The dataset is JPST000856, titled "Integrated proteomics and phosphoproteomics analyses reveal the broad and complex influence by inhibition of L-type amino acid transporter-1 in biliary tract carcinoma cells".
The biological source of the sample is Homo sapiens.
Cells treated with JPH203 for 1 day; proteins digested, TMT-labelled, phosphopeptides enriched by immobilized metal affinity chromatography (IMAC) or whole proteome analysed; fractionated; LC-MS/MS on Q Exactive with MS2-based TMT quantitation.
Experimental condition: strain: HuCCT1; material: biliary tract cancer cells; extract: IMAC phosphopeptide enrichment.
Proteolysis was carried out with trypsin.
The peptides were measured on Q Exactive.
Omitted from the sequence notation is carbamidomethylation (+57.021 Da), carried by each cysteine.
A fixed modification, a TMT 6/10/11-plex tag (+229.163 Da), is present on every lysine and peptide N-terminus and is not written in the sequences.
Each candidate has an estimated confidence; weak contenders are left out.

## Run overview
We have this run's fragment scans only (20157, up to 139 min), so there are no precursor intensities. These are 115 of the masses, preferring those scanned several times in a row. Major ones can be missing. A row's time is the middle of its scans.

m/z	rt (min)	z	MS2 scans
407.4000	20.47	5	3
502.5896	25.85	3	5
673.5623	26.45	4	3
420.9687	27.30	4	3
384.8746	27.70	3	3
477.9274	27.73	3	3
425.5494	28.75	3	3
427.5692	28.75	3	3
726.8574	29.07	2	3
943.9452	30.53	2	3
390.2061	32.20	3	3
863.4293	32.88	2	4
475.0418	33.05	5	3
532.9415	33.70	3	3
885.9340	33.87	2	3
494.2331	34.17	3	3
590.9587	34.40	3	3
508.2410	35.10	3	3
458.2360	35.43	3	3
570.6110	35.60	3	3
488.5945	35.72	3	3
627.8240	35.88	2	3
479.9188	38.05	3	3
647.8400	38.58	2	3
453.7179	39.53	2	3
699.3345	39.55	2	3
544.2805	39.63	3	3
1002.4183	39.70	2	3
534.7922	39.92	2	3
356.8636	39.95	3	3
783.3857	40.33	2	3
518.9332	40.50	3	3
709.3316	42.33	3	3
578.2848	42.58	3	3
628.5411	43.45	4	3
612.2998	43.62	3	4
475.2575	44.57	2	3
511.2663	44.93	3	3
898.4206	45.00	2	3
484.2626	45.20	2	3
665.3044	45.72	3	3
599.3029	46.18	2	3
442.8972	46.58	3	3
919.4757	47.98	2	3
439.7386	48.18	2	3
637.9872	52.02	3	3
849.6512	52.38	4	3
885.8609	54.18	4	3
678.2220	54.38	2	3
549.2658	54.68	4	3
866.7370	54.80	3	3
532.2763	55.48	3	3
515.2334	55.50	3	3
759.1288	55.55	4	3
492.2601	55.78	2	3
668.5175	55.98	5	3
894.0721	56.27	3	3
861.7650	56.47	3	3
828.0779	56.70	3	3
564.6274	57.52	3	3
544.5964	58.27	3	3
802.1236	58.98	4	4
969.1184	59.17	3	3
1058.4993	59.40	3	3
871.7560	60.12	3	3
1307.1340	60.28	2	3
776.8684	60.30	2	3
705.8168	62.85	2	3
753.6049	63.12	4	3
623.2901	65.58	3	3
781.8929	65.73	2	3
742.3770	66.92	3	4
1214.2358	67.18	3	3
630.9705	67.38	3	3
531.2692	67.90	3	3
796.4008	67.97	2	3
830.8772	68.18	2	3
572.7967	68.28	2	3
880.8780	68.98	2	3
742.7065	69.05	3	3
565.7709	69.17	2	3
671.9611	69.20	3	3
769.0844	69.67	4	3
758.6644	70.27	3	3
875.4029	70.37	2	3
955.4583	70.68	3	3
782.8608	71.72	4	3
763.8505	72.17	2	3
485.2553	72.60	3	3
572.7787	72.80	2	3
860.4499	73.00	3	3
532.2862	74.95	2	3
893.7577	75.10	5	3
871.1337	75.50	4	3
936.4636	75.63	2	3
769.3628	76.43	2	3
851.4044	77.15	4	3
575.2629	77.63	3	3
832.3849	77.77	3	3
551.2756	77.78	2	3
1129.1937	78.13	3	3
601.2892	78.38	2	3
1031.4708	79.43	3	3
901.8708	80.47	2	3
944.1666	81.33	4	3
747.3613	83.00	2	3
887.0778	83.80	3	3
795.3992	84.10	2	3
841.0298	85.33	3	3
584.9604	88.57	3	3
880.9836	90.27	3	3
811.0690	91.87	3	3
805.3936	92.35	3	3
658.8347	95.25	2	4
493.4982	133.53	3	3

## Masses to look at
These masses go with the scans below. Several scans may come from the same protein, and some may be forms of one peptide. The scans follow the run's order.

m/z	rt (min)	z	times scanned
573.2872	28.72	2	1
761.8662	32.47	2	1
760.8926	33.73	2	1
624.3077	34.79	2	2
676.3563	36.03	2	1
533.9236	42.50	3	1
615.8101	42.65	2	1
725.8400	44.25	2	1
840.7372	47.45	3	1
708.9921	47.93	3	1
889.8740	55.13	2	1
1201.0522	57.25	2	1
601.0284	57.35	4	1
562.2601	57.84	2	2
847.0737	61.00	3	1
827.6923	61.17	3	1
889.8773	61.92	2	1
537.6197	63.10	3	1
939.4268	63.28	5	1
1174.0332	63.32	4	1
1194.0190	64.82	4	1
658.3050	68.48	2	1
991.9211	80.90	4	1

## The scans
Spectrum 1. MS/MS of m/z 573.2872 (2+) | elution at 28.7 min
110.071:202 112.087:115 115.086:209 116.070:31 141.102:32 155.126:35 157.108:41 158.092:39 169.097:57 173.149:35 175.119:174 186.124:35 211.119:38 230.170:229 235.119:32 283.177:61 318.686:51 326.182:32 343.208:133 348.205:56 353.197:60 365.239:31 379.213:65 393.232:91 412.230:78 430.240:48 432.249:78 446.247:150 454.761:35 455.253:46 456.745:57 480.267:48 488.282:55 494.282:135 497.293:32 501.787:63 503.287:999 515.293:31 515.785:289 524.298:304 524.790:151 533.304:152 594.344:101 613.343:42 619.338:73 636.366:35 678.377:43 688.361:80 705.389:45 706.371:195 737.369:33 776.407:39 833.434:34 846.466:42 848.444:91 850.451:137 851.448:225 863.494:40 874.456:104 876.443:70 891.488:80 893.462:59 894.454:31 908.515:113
Hits:
1. YSRS(ph)PAR (0.95)
Protein: CLK4-associating serine/arginine rich protein (CLASRP, Q8N2M8)
Ions assigned:
y1 175.119
y3 343.208
b1 393.232
b2 480.267
b3 636.366
y1-H2O 157.108
y1-NH3 158.092
y3-NH3 326.182
y4-H3PO4 412.230
b3-NH3 619.338
b4-H3PO4 705.389
b4-H3PO4++ 353.197
a1 365.239
parent-H3PO4++ 524.298
imm(R-NH3) 112.087
intact tag 230.170

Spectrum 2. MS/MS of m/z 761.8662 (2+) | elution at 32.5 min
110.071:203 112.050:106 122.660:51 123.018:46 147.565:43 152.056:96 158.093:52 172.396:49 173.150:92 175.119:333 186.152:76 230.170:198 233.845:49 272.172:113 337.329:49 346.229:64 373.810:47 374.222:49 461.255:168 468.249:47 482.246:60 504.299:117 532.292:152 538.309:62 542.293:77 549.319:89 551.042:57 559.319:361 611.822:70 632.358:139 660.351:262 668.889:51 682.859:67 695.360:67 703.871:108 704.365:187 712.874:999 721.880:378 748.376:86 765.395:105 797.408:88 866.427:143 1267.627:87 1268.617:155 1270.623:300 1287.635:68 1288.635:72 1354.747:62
Hits:
1. GSSAQHS(ph)PSSLR (0.99)
Protein: Endonuclease/exonuclease/phosphatase family domain-containing protein 1 (EEPD1, Q7L9B9)
Ions assigned:
y1 175.119
y5 559.319
b2 374.222
b3 461.255
b4 532.292
b5 660.351
b6 797.408
y1-NH3 158.093
y5-NH3 542.293
y7-H3PO4 765.395
b7-H3PO4 866.427
b8-H3PO4++ 482.246
a2 346.229
a4 504.299
a5 632.358
parent-H3PO4++ 712.874
imm(H) 110.071
intact tag 230.170

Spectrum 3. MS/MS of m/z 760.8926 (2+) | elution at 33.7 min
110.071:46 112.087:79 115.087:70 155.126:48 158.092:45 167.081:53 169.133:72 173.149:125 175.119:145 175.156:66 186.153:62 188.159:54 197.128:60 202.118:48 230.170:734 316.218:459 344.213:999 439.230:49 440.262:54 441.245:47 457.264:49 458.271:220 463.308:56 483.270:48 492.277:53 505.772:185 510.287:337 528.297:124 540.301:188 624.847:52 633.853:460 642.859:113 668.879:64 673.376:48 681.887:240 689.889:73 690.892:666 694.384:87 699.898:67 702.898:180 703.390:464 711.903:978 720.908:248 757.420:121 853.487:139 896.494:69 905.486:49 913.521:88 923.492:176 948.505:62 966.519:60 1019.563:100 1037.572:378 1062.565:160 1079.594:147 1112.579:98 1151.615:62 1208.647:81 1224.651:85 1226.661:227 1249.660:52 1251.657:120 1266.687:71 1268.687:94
Hits:
1. NPS(ph)PTTRPVSR (0.90)
Protein: Cip1-interacting zinc finger protein (CIZ1, Q9ULV3)
Ions assigned:
y1 175.119
y4 458.271
y8 913.521
y8++ 457.264
b1 344.213
y1-NH3 158.092
y4-H2O 440.262
y4-NH3 441.245
y8-NH3 896.494
y10-H3PO4 1079.594
y10-H3PO4++ 540.301
b3-H3PO4 510.287
b7-H3PO4++ 483.270
b10-H3PO4++ 624.847
a1 316.218
parent-H3PO4++ 711.903
imm(R-NH3) 112.087
intact tag 230.170

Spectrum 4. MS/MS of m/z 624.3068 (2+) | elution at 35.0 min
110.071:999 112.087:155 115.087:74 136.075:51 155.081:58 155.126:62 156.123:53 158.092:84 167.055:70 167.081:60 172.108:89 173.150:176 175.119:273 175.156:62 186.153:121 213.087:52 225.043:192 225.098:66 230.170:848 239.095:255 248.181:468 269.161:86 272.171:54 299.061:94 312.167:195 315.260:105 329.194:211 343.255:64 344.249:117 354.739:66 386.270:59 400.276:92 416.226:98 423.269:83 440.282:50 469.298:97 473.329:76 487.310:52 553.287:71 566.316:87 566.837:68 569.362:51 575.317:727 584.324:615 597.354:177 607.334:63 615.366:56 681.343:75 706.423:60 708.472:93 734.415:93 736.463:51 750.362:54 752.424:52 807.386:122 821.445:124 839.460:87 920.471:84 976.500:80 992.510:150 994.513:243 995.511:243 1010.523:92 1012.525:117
Hits:
1. LGS(ph)QHSPGR (0.65)
2. LGSQHS(ph)PGR (0.35)
Protein: Abl interactor 1 (ABI1, Q8IZP0)
Ions assigned (best match):
y1 175.119
y3 329.194
y4 416.226
y5 553.287
y6 681.343
b1 343.255
b2 400.276
y1-NH3 158.092
y3-NH3 312.167
y7-H3PO4 750.362
y8-H3PO4 807.386
b3-H3PO4 469.298
b4-H3PO4 597.354
b5-H3PO4 734.415
b6-H3PO4 821.445
a1 315.260
parent-H3PO4++ 575.317
imm(H) 110.071
imm(R-NH3) 112.087
intact tag 230.170

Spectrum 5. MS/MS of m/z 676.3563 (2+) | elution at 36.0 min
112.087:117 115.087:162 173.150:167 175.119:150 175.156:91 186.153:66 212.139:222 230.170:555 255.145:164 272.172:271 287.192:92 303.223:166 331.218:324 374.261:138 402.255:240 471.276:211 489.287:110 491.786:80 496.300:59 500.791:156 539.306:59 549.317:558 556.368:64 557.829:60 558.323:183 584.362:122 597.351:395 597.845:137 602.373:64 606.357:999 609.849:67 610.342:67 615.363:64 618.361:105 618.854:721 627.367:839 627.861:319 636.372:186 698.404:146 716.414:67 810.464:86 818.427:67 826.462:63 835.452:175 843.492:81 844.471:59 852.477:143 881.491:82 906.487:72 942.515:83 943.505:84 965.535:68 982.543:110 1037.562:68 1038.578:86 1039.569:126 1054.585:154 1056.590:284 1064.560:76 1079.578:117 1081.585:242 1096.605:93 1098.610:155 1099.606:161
Hits:
1. TAS(ph)LNQRPR (0.99)
Protein: Abl interactor 1 (ABI1, Q8IZP0)
Ions assigned:
y1 175.119
y2 272.172
b1 331.218
b2 402.255
y2-NH3 255.145
y4-NH3 539.306
y7-H3PO4 852.477
b3-H3PO4 471.276
b4-H3PO4 584.362
b5-H3PO4 698.404
b6-H3PO4 826.462
b7-H3PO4++ 491.786
a1 303.223
a2 374.261
parent-H3PO4++ 627.367
imm(R-NH3) 112.087
intact tag 230.170

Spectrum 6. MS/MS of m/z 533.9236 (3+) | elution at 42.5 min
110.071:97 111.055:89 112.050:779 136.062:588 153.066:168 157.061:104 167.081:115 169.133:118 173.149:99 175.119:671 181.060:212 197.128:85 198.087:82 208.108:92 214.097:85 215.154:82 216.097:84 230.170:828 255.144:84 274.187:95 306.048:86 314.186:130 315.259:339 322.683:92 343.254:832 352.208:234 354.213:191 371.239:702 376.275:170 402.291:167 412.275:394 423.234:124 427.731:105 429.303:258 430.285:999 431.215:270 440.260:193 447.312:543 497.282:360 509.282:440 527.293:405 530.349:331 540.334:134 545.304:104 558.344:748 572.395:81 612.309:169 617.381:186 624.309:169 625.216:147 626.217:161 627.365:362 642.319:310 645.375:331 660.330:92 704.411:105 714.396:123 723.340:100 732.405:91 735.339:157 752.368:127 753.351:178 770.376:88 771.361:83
Hits:
1. LSQSSQDSS(ph)PVR (0.90)
Protein: Histone acetyltransferase KAT7 (KAT7, O95251)
Ions assigned:
y1 175.119
y2 274.187
y3 371.239
b1 343.254
b2 430.285
b3 558.344
b4 645.375
b5 732.405
y3-NH3 354.213
y4-H3PO4 440.260
y5-H3PO4 527.293
y6-H3PO4 642.319
y7-H3PO4 770.376
b2-H2O 412.275
b3-H2O 540.334
b4-H2O 627.365
b5-H2O 714.396
a1 315.259
a2 402.291
a3 530.349
a4 617.381
a5 704.411
PV-CO internal 169.133
PV internal 197.128
SQ-H2O internal 198.087
SQ internal 216.097
intact tag 230.170

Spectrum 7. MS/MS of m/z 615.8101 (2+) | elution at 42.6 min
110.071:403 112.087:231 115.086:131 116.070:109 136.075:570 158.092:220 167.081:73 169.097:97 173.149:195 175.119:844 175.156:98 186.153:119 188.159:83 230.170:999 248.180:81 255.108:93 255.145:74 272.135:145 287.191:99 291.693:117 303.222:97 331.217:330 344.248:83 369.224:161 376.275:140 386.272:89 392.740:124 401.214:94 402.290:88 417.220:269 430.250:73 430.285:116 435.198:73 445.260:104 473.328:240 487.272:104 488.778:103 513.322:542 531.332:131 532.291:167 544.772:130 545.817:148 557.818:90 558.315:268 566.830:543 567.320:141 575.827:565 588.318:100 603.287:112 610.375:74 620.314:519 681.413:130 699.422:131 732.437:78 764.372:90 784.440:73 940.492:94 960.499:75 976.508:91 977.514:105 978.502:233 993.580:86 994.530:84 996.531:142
Hits:
1. TVT(ph)PAYNR (0.99)
Protein: Tight junction protein 1 (TJP1, Q07157)
Ions assigned:
y1 175.119
y5 620.314
b1 331.217
b2 430.285
y1-NH3 158.092
y2-NH3 272.135
y3-NH3 435.198
y5-NH3 603.287
b3-H3PO4 513.322
b4-H3PO4 610.375
b5-H3PO4 681.413
a1 303.222
a2 402.290
parent-H3PO4++ 566.830
imm(R-NH3) 112.087
imm(Y) 136.075
intact tag 230.170

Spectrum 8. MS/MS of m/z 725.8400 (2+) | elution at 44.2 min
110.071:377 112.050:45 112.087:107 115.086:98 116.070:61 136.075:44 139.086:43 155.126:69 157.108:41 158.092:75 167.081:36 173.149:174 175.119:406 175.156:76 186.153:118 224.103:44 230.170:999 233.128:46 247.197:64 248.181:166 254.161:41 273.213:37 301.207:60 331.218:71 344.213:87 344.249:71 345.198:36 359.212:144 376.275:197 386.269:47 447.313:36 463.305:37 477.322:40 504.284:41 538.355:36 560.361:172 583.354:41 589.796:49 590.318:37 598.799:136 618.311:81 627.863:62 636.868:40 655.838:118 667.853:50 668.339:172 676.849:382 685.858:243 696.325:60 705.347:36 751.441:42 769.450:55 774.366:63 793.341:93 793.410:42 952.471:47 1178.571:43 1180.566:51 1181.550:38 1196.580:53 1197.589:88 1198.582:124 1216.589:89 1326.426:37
Hits:
1. EMQSSFT(ph)RR (0.55)
2. EMQSS(ph)FTRR (0.30)
Protein: BRCA1-A complex subunit RAP80 (UIMC1, Q96RL1)
Ions assigned (best match):
y1 175.119
y2 331.218
b1 359.212
b3 618.311
b4 705.347
y1-H2O 157.108
y1-NH3 158.092
b5-H2O 774.366
b8-H3PO4 1178.571
b8-H3PO4++ 589.796
a3 590.318
parent-H3PO4++ 676.849
imm(R-NH3) 112.087
intact tag 230.170

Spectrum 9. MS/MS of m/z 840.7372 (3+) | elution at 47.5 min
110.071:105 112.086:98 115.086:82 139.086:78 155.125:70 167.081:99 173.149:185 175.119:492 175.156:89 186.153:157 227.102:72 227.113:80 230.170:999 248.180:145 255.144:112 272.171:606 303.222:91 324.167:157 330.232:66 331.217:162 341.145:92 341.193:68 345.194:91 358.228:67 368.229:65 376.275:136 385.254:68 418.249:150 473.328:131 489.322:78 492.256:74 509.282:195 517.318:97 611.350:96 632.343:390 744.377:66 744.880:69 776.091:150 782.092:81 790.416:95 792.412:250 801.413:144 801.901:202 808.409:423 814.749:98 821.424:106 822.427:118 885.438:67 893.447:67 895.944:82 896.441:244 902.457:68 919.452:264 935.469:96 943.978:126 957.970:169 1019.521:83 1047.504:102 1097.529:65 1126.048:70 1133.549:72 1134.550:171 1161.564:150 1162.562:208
Hits:
1. TSVDTGQVSRPENPSQPAS(ph)PR at M+1 (0.70)
2. TSVDTGQVSRPENPS(ph)QPASPR at M+1 (0.15)
Protein: PDZ domain-containing protein 2 (PDZD2, O15018)
Ions assigned (best match):
y1 175.119
y2 272.171
b1 331.217
b2 418.249
b3 517.318
b4 632.343
b6 790.416
y2-NH3 255.144
y3-H3PO4 341.193
y5-H3PO4 509.282
y8-H3PO4 821.424
y9-H3PO4 935.469
y11-H3PO4 1161.564
a1 303.222
a3 489.322
PEN internal 341.145
imm(R-NH3) 112.086
intact tag 230.170
y8-H3PO4 isotope 822.427
y11-H3PO4 isotope 1162.562

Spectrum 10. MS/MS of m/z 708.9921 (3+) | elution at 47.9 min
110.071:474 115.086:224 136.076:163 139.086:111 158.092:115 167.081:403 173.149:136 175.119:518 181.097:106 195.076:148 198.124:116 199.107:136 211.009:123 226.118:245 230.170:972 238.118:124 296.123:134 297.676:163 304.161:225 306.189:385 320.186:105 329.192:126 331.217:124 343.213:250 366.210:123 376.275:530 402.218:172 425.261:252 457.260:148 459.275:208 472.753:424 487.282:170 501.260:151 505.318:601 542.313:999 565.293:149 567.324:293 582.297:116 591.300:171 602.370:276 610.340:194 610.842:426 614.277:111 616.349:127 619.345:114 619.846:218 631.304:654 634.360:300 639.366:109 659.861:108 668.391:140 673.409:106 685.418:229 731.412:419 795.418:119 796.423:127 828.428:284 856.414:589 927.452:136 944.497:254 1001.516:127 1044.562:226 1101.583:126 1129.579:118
Hits: unidentified

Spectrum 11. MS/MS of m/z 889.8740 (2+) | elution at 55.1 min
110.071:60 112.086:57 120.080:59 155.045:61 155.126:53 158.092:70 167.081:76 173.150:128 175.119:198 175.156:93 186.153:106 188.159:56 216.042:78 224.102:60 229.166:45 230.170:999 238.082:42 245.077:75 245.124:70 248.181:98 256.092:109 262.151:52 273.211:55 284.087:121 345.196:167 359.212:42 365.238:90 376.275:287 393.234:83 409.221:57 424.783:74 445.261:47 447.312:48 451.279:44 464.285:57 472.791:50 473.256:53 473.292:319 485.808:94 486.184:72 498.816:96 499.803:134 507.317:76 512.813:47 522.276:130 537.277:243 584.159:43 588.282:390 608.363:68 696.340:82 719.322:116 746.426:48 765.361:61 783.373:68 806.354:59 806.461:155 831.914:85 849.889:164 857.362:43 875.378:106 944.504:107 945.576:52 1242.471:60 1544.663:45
Hits:
1. YESSSY(ph)TDQFSR (0.80)
2. YESSSYT(ph)DQFSR (0.15)
Protein: Tight junction protein 1 (TJP1, Q07157)
Ions assigned (best match):
y1 175.119
y2 262.151
y3 409.221
y4 537.277
b1 393.234
b2 522.276
b4 696.340
b5 783.373
b8 1242.471
y1-NH3 158.092
y2-NH3 245.124
b5-H2O 765.361
a1 365.238
imm(R-NH3) 112.086
imm(F) 120.080
imm(Y(ph)) 216.042
intact tag 230.170

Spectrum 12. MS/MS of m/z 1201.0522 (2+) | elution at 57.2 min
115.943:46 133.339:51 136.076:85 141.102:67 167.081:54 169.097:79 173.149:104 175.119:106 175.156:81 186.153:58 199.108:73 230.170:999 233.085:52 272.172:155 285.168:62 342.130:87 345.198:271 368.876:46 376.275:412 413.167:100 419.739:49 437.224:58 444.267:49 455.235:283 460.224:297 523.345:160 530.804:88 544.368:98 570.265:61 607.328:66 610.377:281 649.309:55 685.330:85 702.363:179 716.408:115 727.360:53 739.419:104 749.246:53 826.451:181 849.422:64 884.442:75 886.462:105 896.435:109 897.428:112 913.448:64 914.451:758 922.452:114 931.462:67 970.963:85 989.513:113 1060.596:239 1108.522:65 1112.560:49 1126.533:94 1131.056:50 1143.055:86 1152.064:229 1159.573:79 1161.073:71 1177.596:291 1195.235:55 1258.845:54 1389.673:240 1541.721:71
Hits:
1. DDQRST(ph)PDSTYSESFK (0.85)
2. DDQRS(ph)TPDSTYSESFK (0.10)
Protein: Grainyhead-like protein 2 homolog (GRHL2, Q6ISB3)
Ions assigned (best match):
y1 376.275
y2 523.345
y3 610.377
y4 739.419
y5 826.451
y6 989.513
y8 1177.596
y10 1389.673
b1 345.198
b2 460.224
y14-H3PO4++ 922.452
b4-NH3 727.360
b6-H3PO4 914.451
b8-H3PO4 1126.533
parent-H3PO4++ 1152.064
QR internal 285.168
imm(Y) 136.076
intact tag 230.170

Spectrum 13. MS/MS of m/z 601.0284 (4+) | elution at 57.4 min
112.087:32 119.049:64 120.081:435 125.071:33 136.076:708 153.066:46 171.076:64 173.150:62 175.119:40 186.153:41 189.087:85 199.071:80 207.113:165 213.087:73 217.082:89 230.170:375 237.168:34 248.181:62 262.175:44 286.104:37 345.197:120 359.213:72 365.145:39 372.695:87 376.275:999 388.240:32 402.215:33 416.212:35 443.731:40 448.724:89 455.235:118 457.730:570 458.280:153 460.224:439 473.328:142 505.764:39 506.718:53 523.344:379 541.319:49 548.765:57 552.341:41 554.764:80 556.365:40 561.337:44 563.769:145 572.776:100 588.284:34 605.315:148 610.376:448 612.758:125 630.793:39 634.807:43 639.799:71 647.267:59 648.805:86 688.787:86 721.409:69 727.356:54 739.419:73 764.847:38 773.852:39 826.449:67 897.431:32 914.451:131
Same neutral mass as scan 12, at another charge and at about the same time. The peaks in common include scan 12's b1, b2, y1, y2, y3, y4 and y5.
Hits:
1. DDQRST(ph)PDSTYSESFK (0.90)
2. DDQRS(ph)TPDSTYSESFK (0.05)
Protein: Grainyhead-like protein 2 homolog (GRHL2, Q6ISB3)
Ions assigned (best match):
y1 376.275
y2 523.344
y2++ 262.175
y3 610.376
y4 739.419
y5 826.449
b1 345.197
b2 460.224
b3 588.284
b4++ 372.695
b5++ 416.212
b6++ 506.718
b8++ 612.758
y4-H2O 721.409
b4-NH3 727.356
b6-H3PO4 914.451
b6-H3PO4++ 457.730
b8-H3PO4++ 563.769
b9-H2O++ 647.267
ST-H2O internal 171.076
ST internal 189.087
SE-H2O internal 199.071
PD internal 213.087
SE internal 217.082
imm(R-NH3) 112.087
imm(F) 120.081
imm(Y) 136.076
intact tag 230.170

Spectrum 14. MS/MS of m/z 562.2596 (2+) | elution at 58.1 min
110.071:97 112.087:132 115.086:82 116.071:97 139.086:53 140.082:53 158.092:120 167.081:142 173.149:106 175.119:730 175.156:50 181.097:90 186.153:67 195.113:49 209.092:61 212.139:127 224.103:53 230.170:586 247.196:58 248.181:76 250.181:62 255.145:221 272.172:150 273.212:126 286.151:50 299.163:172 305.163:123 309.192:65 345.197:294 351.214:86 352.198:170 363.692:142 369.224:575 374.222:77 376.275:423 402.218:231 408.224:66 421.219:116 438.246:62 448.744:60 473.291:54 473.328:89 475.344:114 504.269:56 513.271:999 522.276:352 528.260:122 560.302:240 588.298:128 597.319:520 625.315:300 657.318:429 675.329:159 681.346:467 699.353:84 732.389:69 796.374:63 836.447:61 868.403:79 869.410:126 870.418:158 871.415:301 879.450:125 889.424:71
Hits:
1. DGWS(ph)PPR (0.99)
Protein: PDZ domain-containing protein 2 (PDZD2, O15018)
Ions assigned:
y1 175.119
y2 272.172
y3 369.224
b1 345.197
b2 402.218
b3 588.298
y1-NH3 158.092
y2-NH3 255.145
y3-H2O 351.214
y3-NH3 352.198
y4-H3PO4 438.246
y6-H3PO4 681.346
b4-H3PO4 657.318
a2 374.222
a3 560.302
parent-H3PO4++ 513.271
PP internal 195.113
imm(R-NH3) 112.087
intact tag 230.170

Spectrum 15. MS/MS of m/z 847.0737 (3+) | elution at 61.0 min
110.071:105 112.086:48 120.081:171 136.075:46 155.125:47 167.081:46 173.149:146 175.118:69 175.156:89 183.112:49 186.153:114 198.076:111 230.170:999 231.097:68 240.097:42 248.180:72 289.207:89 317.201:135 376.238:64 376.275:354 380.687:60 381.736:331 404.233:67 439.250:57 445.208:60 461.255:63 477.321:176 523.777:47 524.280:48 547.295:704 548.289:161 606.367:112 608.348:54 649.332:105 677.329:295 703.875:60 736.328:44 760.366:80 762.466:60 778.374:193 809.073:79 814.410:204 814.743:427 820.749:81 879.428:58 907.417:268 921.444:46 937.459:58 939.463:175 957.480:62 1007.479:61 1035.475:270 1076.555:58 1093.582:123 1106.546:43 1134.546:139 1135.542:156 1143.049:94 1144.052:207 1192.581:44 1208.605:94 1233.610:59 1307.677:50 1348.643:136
Hits:
1. SSGSETEQVVDFS(ph)DRETK (0.99)
Protein: Histone acetyltransferase KAT7 (KAT7, O95251)
Ions assigned:
y1 376.275
y2 477.321
y3 606.367
y4 762.466
y4++ 381.736
y5++ 439.250
b1 317.201
b2 404.233
b3 461.255
b4 548.289
b5 677.329
b6 778.374
b7 907.417
b8 1035.475
b9 1134.546
b10 1233.610
b11 1348.643
y7-H3PO4 1093.582
y7-H3PO4++ 547.295
y8-H3PO4 1208.605
y9-H3PO4 1307.677
y10-H3PO4++ 703.875
b6-H2O 760.366
a1 289.207
a2 376.238
a5 649.332
a7 879.428
a8 1007.479
a9 1106.546
parent-H3PO4+++ 814.410
ET internal 231.097
imm(R-NH3) 112.086
imm(F) 120.081
intact tag 230.170
parent-H3PO4+++ isotope 814.743
b9 isotope 1135.542

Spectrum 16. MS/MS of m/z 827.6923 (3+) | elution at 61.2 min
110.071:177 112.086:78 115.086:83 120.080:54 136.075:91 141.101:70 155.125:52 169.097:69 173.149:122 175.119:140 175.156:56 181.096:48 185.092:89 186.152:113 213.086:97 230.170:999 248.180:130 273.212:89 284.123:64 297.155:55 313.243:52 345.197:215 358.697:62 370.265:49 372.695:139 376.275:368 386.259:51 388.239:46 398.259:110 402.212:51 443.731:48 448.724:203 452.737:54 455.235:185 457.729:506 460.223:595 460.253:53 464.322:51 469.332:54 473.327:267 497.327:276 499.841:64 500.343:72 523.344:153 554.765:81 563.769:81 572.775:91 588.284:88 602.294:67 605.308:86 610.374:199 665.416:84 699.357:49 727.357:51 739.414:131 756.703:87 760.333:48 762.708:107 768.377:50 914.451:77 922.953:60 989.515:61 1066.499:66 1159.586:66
Hits:
1. DDQRST(ph)PDS(ph)TYSESFK (0.45)
2. DDQRST(ph)PDST(ph)YSESFK (0.35)
3. DDQRST(ph)PDSTYS(ph)ESFK (0.10)
Protein: Grainyhead-like protein 2 homolog (GRHL2, Q6ISB3)
Ions assigned (best match):
y1 376.275
y2 523.344
y3 610.374
y4 739.414
y6 989.515
b1 345.197
b2 460.223
b3 588.284
b4++ 372.695
y8-H3PO4 1159.586
b4-NH3 727.357
b6-H3PO4 914.451
b6-H3PO4++ 457.729
b8-H3PO4++ 563.769
imm(R-NH3) 112.086
imm(F) 120.080
imm(Y) 136.075
intact tag 230.170

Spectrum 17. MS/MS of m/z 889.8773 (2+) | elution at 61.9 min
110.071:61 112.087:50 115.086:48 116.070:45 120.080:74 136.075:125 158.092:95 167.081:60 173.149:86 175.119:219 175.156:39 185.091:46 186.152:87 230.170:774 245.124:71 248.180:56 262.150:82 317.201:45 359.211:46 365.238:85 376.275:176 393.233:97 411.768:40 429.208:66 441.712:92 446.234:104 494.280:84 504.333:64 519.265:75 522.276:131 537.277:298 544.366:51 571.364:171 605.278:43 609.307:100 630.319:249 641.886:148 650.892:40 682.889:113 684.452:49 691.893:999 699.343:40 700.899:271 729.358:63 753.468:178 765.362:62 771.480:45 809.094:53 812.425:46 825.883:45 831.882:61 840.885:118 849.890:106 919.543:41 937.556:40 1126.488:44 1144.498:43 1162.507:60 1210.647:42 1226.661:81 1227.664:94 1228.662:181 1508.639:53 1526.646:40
Hits:
1. YESS(ph)SYTDQFSR (0.50)
2. YESSS(ph)YTDQFSR (0.35)
3. YESSSYT(ph)DQFSR (0.10)
Protein: Tight junction protein 1 (TJP1, Q07157)
Ions assigned (best match):
y1 175.119
y2 262.150
y4 537.277
b1 393.233
b2 522.276
b3 609.307
y1-NH3 158.092
y2-NH3 245.124
y4-H2O 519.265
b5-H3PO4 765.362
b8-H3PO4 1144.498
a1 365.238
a2 494.280
parent-H3PO4++ 840.885
imm(R-NH3) 112.087
imm(F) 120.080
imm(Y) 136.075
intact tag 230.170

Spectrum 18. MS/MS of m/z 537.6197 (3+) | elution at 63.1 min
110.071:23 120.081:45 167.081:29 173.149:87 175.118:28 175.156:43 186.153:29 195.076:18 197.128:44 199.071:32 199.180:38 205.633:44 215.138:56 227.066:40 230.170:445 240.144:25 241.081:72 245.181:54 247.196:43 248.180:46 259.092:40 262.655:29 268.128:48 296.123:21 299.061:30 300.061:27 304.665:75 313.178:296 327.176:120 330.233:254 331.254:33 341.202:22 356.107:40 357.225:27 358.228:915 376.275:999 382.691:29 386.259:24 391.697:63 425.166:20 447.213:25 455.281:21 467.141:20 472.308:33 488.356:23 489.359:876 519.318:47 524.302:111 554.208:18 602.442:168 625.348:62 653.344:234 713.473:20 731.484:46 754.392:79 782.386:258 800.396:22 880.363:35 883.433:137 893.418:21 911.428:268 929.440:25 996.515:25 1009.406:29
Hits:
1. QPS(ph)EEEIIK (0.99)
Protein: Astrocytic phosphoprotein PEA-15 (PEA15, Q15121)
Ions assigned:
y1 376.275
y2 489.359
y2++ 245.181
y3 602.442
y4 731.484
b1 358.228
b2 455.281
b5 880.363
b6 1009.406
y4-H2O 713.473
b3-H3PO4 524.302
b4-H3PO4 653.344
b5-H3PO4 782.386
b6-H3PO4 911.428
a1 330.233
EE-H2O internal 241.081
EE internal 259.092
intact tag 230.170

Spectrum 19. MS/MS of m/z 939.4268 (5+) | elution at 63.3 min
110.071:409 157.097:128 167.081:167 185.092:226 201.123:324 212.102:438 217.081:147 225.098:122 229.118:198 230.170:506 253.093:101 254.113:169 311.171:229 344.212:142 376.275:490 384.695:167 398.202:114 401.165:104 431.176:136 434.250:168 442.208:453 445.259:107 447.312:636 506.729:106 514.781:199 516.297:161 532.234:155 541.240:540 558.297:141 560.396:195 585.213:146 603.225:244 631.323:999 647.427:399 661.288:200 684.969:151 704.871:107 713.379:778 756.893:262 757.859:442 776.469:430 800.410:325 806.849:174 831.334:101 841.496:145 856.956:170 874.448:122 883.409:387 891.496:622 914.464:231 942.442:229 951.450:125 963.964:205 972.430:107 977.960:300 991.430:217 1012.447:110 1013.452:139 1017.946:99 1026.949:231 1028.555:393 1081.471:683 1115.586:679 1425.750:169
Hits:
1. NTADHDES(ph)PPRT(ph)PTGNAPSSESDIDISSPNVSHDESIAK (0.95)
Protein: Histone acetyltransferase KAT7 (KAT7, O95251)
Ions assigned:
y1 376.275
y2 447.312
y3 560.396
y4 647.427
y5 776.469
y6 891.496
y7 1028.555
y7++ 514.781
y8 1115.586
y8++ 558.297
y11 1425.750
y11++ 713.379
y12++ 756.893
y13++ 800.410
y14++ 856.956
y15++ 914.464
b1 344.212
b2 445.259
b3 516.297
b4 631.323
b5++ 384.695
b6 883.409
b6++ 442.208
b7 1012.447
b7++ 506.729
y11-NH3++ 704.871
b8-H3PO4 1081.471
b8-H3PO4++ 541.240
b12-H3PO4++ 806.849
b16-H3PO4++ 991.430
b17-H3PO4++ 1026.949
PS-CO internal 157.097
PS-H2O internal 167.081
PS internal 185.092
IS internal 201.123
PN internal 212.102
SE internal 217.081
SH internal 225.098
DI internal 229.118
DH internal 253.093
PNV internal 311.171
SPNV internal 398.202
PSSE internal 401.165
SDID internal 431.176
PSSESD internal 603.225
imm(H) 110.071
intact tag 230.170
b7 isotope 1013.452

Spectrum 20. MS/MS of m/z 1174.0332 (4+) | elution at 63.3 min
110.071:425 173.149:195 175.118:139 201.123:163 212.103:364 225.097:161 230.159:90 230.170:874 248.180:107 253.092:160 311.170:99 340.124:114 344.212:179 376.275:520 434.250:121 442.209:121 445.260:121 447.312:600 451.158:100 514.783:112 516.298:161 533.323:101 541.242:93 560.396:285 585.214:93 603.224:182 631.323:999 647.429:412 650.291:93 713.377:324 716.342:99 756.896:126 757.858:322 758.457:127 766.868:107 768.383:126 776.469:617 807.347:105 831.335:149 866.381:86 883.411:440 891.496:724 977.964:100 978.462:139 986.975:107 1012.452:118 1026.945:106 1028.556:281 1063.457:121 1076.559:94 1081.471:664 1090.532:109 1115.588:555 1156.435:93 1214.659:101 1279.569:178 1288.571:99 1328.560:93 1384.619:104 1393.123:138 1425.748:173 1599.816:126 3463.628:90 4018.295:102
Hits:
1. NTADHDES(ph)PPRTPTGNAPSSES(ph)DIDISSPNVSHDESIAK (0.25)
2. NTADHDES(ph)PPRTPTGNAPS(ph)SESDIDISSPNVSHDESIAK (0.20)
3. NTADHDES(ph)PPRTPTGNAPSS(ph)ESDIDISSPNVSHDESIAK (0.20)
4. NTADHDES(ph)PPRTPT(ph)GNAPSSESDIDISSPNVSHDESIAK (0.15)
Protein: Histone acetyltransferase KAT7 (KAT7, O95251)
Ions assigned (best match):
y1 376.275
y2 447.312
y3 560.396
y4 647.429
y5 776.469
y6 891.496
y7 1028.556
y7++ 514.783
y8 1115.588
y9 1214.659
y11 1425.748
y11++ 713.377
y12++ 756.896
y13 1599.816
b1 344.212
b2 445.260
b3 516.298
b4 631.323
b5 768.383
b6 883.411
b6++ 442.209
b7 1012.452
y5-H2O 758.457
b6-NH3 866.381
b8-H3PO4 1081.471
b8-H3PO4++ 541.242
b11-H3PO4++ 716.342
b12-H3PO4++ 766.868
b12-NH3++ 807.347
b17-H3PO4++ 986.975
b17-H2O++ 1026.945
IS internal 201.123
PN internal 212.103
SH internal 225.097
DH internal 253.092
PNV internal 311.170
SHD internal 340.124
PNVSHD internal 650.291
imm(H) 110.071
intact tag 230.170

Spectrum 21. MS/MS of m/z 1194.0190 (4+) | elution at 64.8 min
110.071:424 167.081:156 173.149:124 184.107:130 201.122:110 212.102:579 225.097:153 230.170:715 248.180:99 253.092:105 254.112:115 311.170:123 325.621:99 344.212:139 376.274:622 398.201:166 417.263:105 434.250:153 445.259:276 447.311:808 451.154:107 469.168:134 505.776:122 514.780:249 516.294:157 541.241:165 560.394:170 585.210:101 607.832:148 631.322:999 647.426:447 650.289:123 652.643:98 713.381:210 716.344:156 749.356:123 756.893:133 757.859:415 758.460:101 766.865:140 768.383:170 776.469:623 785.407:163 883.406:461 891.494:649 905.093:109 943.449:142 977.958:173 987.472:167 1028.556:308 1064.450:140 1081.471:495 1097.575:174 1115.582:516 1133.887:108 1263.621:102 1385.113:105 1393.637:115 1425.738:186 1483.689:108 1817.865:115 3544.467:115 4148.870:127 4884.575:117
Hits:
1. NTADHDES(ph)PPRTPT(ph)GNAPSSES(ph)DIDISSPNVSHDESIAK (0.20)
2. NTADHDES(ph)PPRTPT(ph)GNAPS(ph)SESDIDISSPNVSHDESIAK (0.15)
3. NTADHDES(ph)PPRTPT(ph)GNAPSS(ph)ESDIDISSPNVSHDESIAK (0.15)
4. NTADHDES(ph)PPRTPT(ph)GNAPSSESDIDIS(ph)SPNVSHDESIAK (0.15)
Protein: Histone acetyltransferase KAT7 (KAT7, O95251), if the peptide is right
Ions assigned (best match):
y1 376.274
y2 447.311
y3 560.394
y4 647.426
y5 776.469
y6 891.494
y7 1028.556
y7++ 514.780
y8 1115.582
y9++ 607.832
y11 1425.738
y11++ 713.381
y12++ 756.893
b1 344.212
b2 445.259
b3 516.294
b4 631.322
b5 768.383
b6 883.406
y5-H2O 758.460
y7-H2O++ 505.776
y8-H2O 1097.575
b8-H3PO4 1081.471
b8-H3PO4++ 541.241
b11-H3PO4++ 716.344
b12-H3PO4++ 766.865
a2 417.263
PN-CO internal 184.107
IS internal 201.122
PN internal 212.102
SH internal 225.097
DH internal 253.092
PNV internal 311.170
SPNV internal 398.201
SHDE internal 469.168
PNVSHD internal 650.289
imm(H) 110.071
intact tag 230.170

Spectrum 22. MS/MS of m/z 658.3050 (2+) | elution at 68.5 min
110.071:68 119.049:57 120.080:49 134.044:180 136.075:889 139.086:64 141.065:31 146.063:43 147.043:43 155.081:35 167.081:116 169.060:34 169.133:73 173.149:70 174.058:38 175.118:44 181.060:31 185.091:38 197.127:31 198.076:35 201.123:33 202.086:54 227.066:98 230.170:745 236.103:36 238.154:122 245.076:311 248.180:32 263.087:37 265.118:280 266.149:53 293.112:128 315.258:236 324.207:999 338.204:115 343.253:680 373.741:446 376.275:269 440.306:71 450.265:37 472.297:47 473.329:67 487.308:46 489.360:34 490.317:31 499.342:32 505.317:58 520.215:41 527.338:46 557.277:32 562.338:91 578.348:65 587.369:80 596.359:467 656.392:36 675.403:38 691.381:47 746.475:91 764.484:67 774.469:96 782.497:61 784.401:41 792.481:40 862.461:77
Hits:
1. LPSS(ph)PVYED (0.95)
Protein: Src substrate cortactin (CTTN, Q14247)
Ions assigned:
y1 134.044
y2 263.087
b1 343.253
b2 440.306
b3 527.338
y2-H2O 245.076
b4-H3PO4 596.359
b6-H3PO4 792.481
a1 315.258
a3 499.342
imm(Y) 136.075
intact tag 230.170

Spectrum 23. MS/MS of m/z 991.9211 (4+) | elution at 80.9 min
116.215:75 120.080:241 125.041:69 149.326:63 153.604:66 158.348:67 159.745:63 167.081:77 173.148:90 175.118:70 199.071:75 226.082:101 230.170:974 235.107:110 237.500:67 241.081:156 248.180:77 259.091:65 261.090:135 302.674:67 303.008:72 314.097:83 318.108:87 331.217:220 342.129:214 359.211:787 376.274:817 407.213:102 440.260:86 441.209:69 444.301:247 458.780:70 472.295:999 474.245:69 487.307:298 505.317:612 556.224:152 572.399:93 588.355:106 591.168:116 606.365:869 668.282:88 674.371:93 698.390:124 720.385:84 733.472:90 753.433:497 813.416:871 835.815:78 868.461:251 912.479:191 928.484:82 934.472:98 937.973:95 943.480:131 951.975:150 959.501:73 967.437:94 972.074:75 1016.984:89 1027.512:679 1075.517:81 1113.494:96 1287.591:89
Hits:
1. EIPEDVDMEEEKES(ph)EDS(ph)DEENDFTEK (0.99)
Protein: WD repeat-containing protein 75 (WDR75, Q8IWA0)
Ions assigned:
y1 376.274
y2 505.317
y3 606.365
y4 753.433
y5 868.461
b1 359.211
b2 472.295
b4 698.390
b5 813.416
b6 912.479
b7 1027.512
b9 1287.591
b12++ 951.975
y2-H2O 487.307
y3-H2O 588.355
a1 331.217
a2 444.301
EE-H2O internal 241.081
EE internal 259.091
ME internal 261.090
PED internal 342.129
PEDVD internal 556.224
imm(F) 120.080
intact tag 230.170

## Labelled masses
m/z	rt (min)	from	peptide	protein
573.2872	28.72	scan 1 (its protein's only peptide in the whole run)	YSRS(ph)PAR	CLASRP (rests on one peptide)
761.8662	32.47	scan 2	GSSAQHS(ph)PSSLR	EEPD1
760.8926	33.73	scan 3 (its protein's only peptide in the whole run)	NPS(ph)PTTRPVSR	CIZ1 (rests on one peptide)
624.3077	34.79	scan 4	LGS(ph)QHSPGR (site uncertain)	ABI1
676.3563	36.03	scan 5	TAS(ph)LNQRPR	ABI1
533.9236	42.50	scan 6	LSQSSQDSS(ph)PVR	KAT7
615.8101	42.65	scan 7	TVT(ph)PAYNR	TJP1
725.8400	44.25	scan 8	EMQSSFT(ph)RR (site uncertain)	UIMC1
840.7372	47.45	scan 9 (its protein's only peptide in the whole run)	TSVDTGQVSRPENPSQPAS(ph)PR at M+1 (site uncertain)	PDZD2 (rests on one peptide)
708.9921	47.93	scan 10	unknown	-
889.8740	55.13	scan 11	YESSSY(ph)TDQFSR (site uncertain)	TJP1
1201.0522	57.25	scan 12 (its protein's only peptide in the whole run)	DDQRST(ph)PDSTYSESFK (site uncertain)	GRHL2 (rests on one peptide)
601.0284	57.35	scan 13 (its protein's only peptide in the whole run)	DDQRST(ph)PDSTYSESFK (site uncertain)	GRHL2 (rests on one peptide)
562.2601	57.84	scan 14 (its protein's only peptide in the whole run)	DGWS(ph)PPR	PDZD2 (rests on one peptide)
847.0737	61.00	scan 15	SSGSETEQVVDFS(ph)DRETK	KAT7
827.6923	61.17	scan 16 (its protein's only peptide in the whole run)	DDQRST(ph)PDS(ph)TYSESFK (site uncertain)	GRHL2 (rests on one peptide)
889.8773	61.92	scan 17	YESS(ph)SYTDQFSR (site uncertain)	TJP1
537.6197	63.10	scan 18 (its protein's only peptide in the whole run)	QPS(ph)EEEIIK	PEA15 (rests on one peptide)
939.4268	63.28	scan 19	NTADHDES(ph)PPRT(ph)PTGNAPSSESDIDISSPNVSHDESIAK	KAT7
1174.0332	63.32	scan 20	NTADHDES(ph)PPRTPTGNAPSSES(ph)DIDISSPNVSHDESIAK (site uncertain)	KAT7
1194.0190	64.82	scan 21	NTADHDES(ph)PPRTPT(ph)GNAPSSES(ph)DIDISSPNVSHDESIAK (only a guess)	KAT7, if the peptide is right
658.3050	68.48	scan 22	LPSS(ph)PVYED	CTTN
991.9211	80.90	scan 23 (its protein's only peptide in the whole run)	EIPEDVDMEEEKES(ph)EDS(ph)DEENDFTEK	WDR75 (rests on one peptide)

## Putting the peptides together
- Scans 4 and 5: 2 peptides of Abl interactor 1 (ABI1, Q8IZP0). These scans cover residues 220-237 of its 508 residues.
- Scans 6, 15, 19 and 20: 3 peptides of Histone acetyltransferase KAT7 (KAT7, O95251). These scans cover residues 49-60 and 99-155 of its 611 residues. Scan 21 may belong here too.
- Scans 7, 11 and 17: 2 peptides of Tight junction protein 1 (TJP1, Q07157). These scans cover residues 1061-1072 and 1519-1526 of its 1748 residues.
- Scans 9 and 14: 2 peptides of PDZ domain-containing protein 2 (PDZD2, O15018). These scans cover residues 1252-1272 and 1575-1581 of its 2839 residues.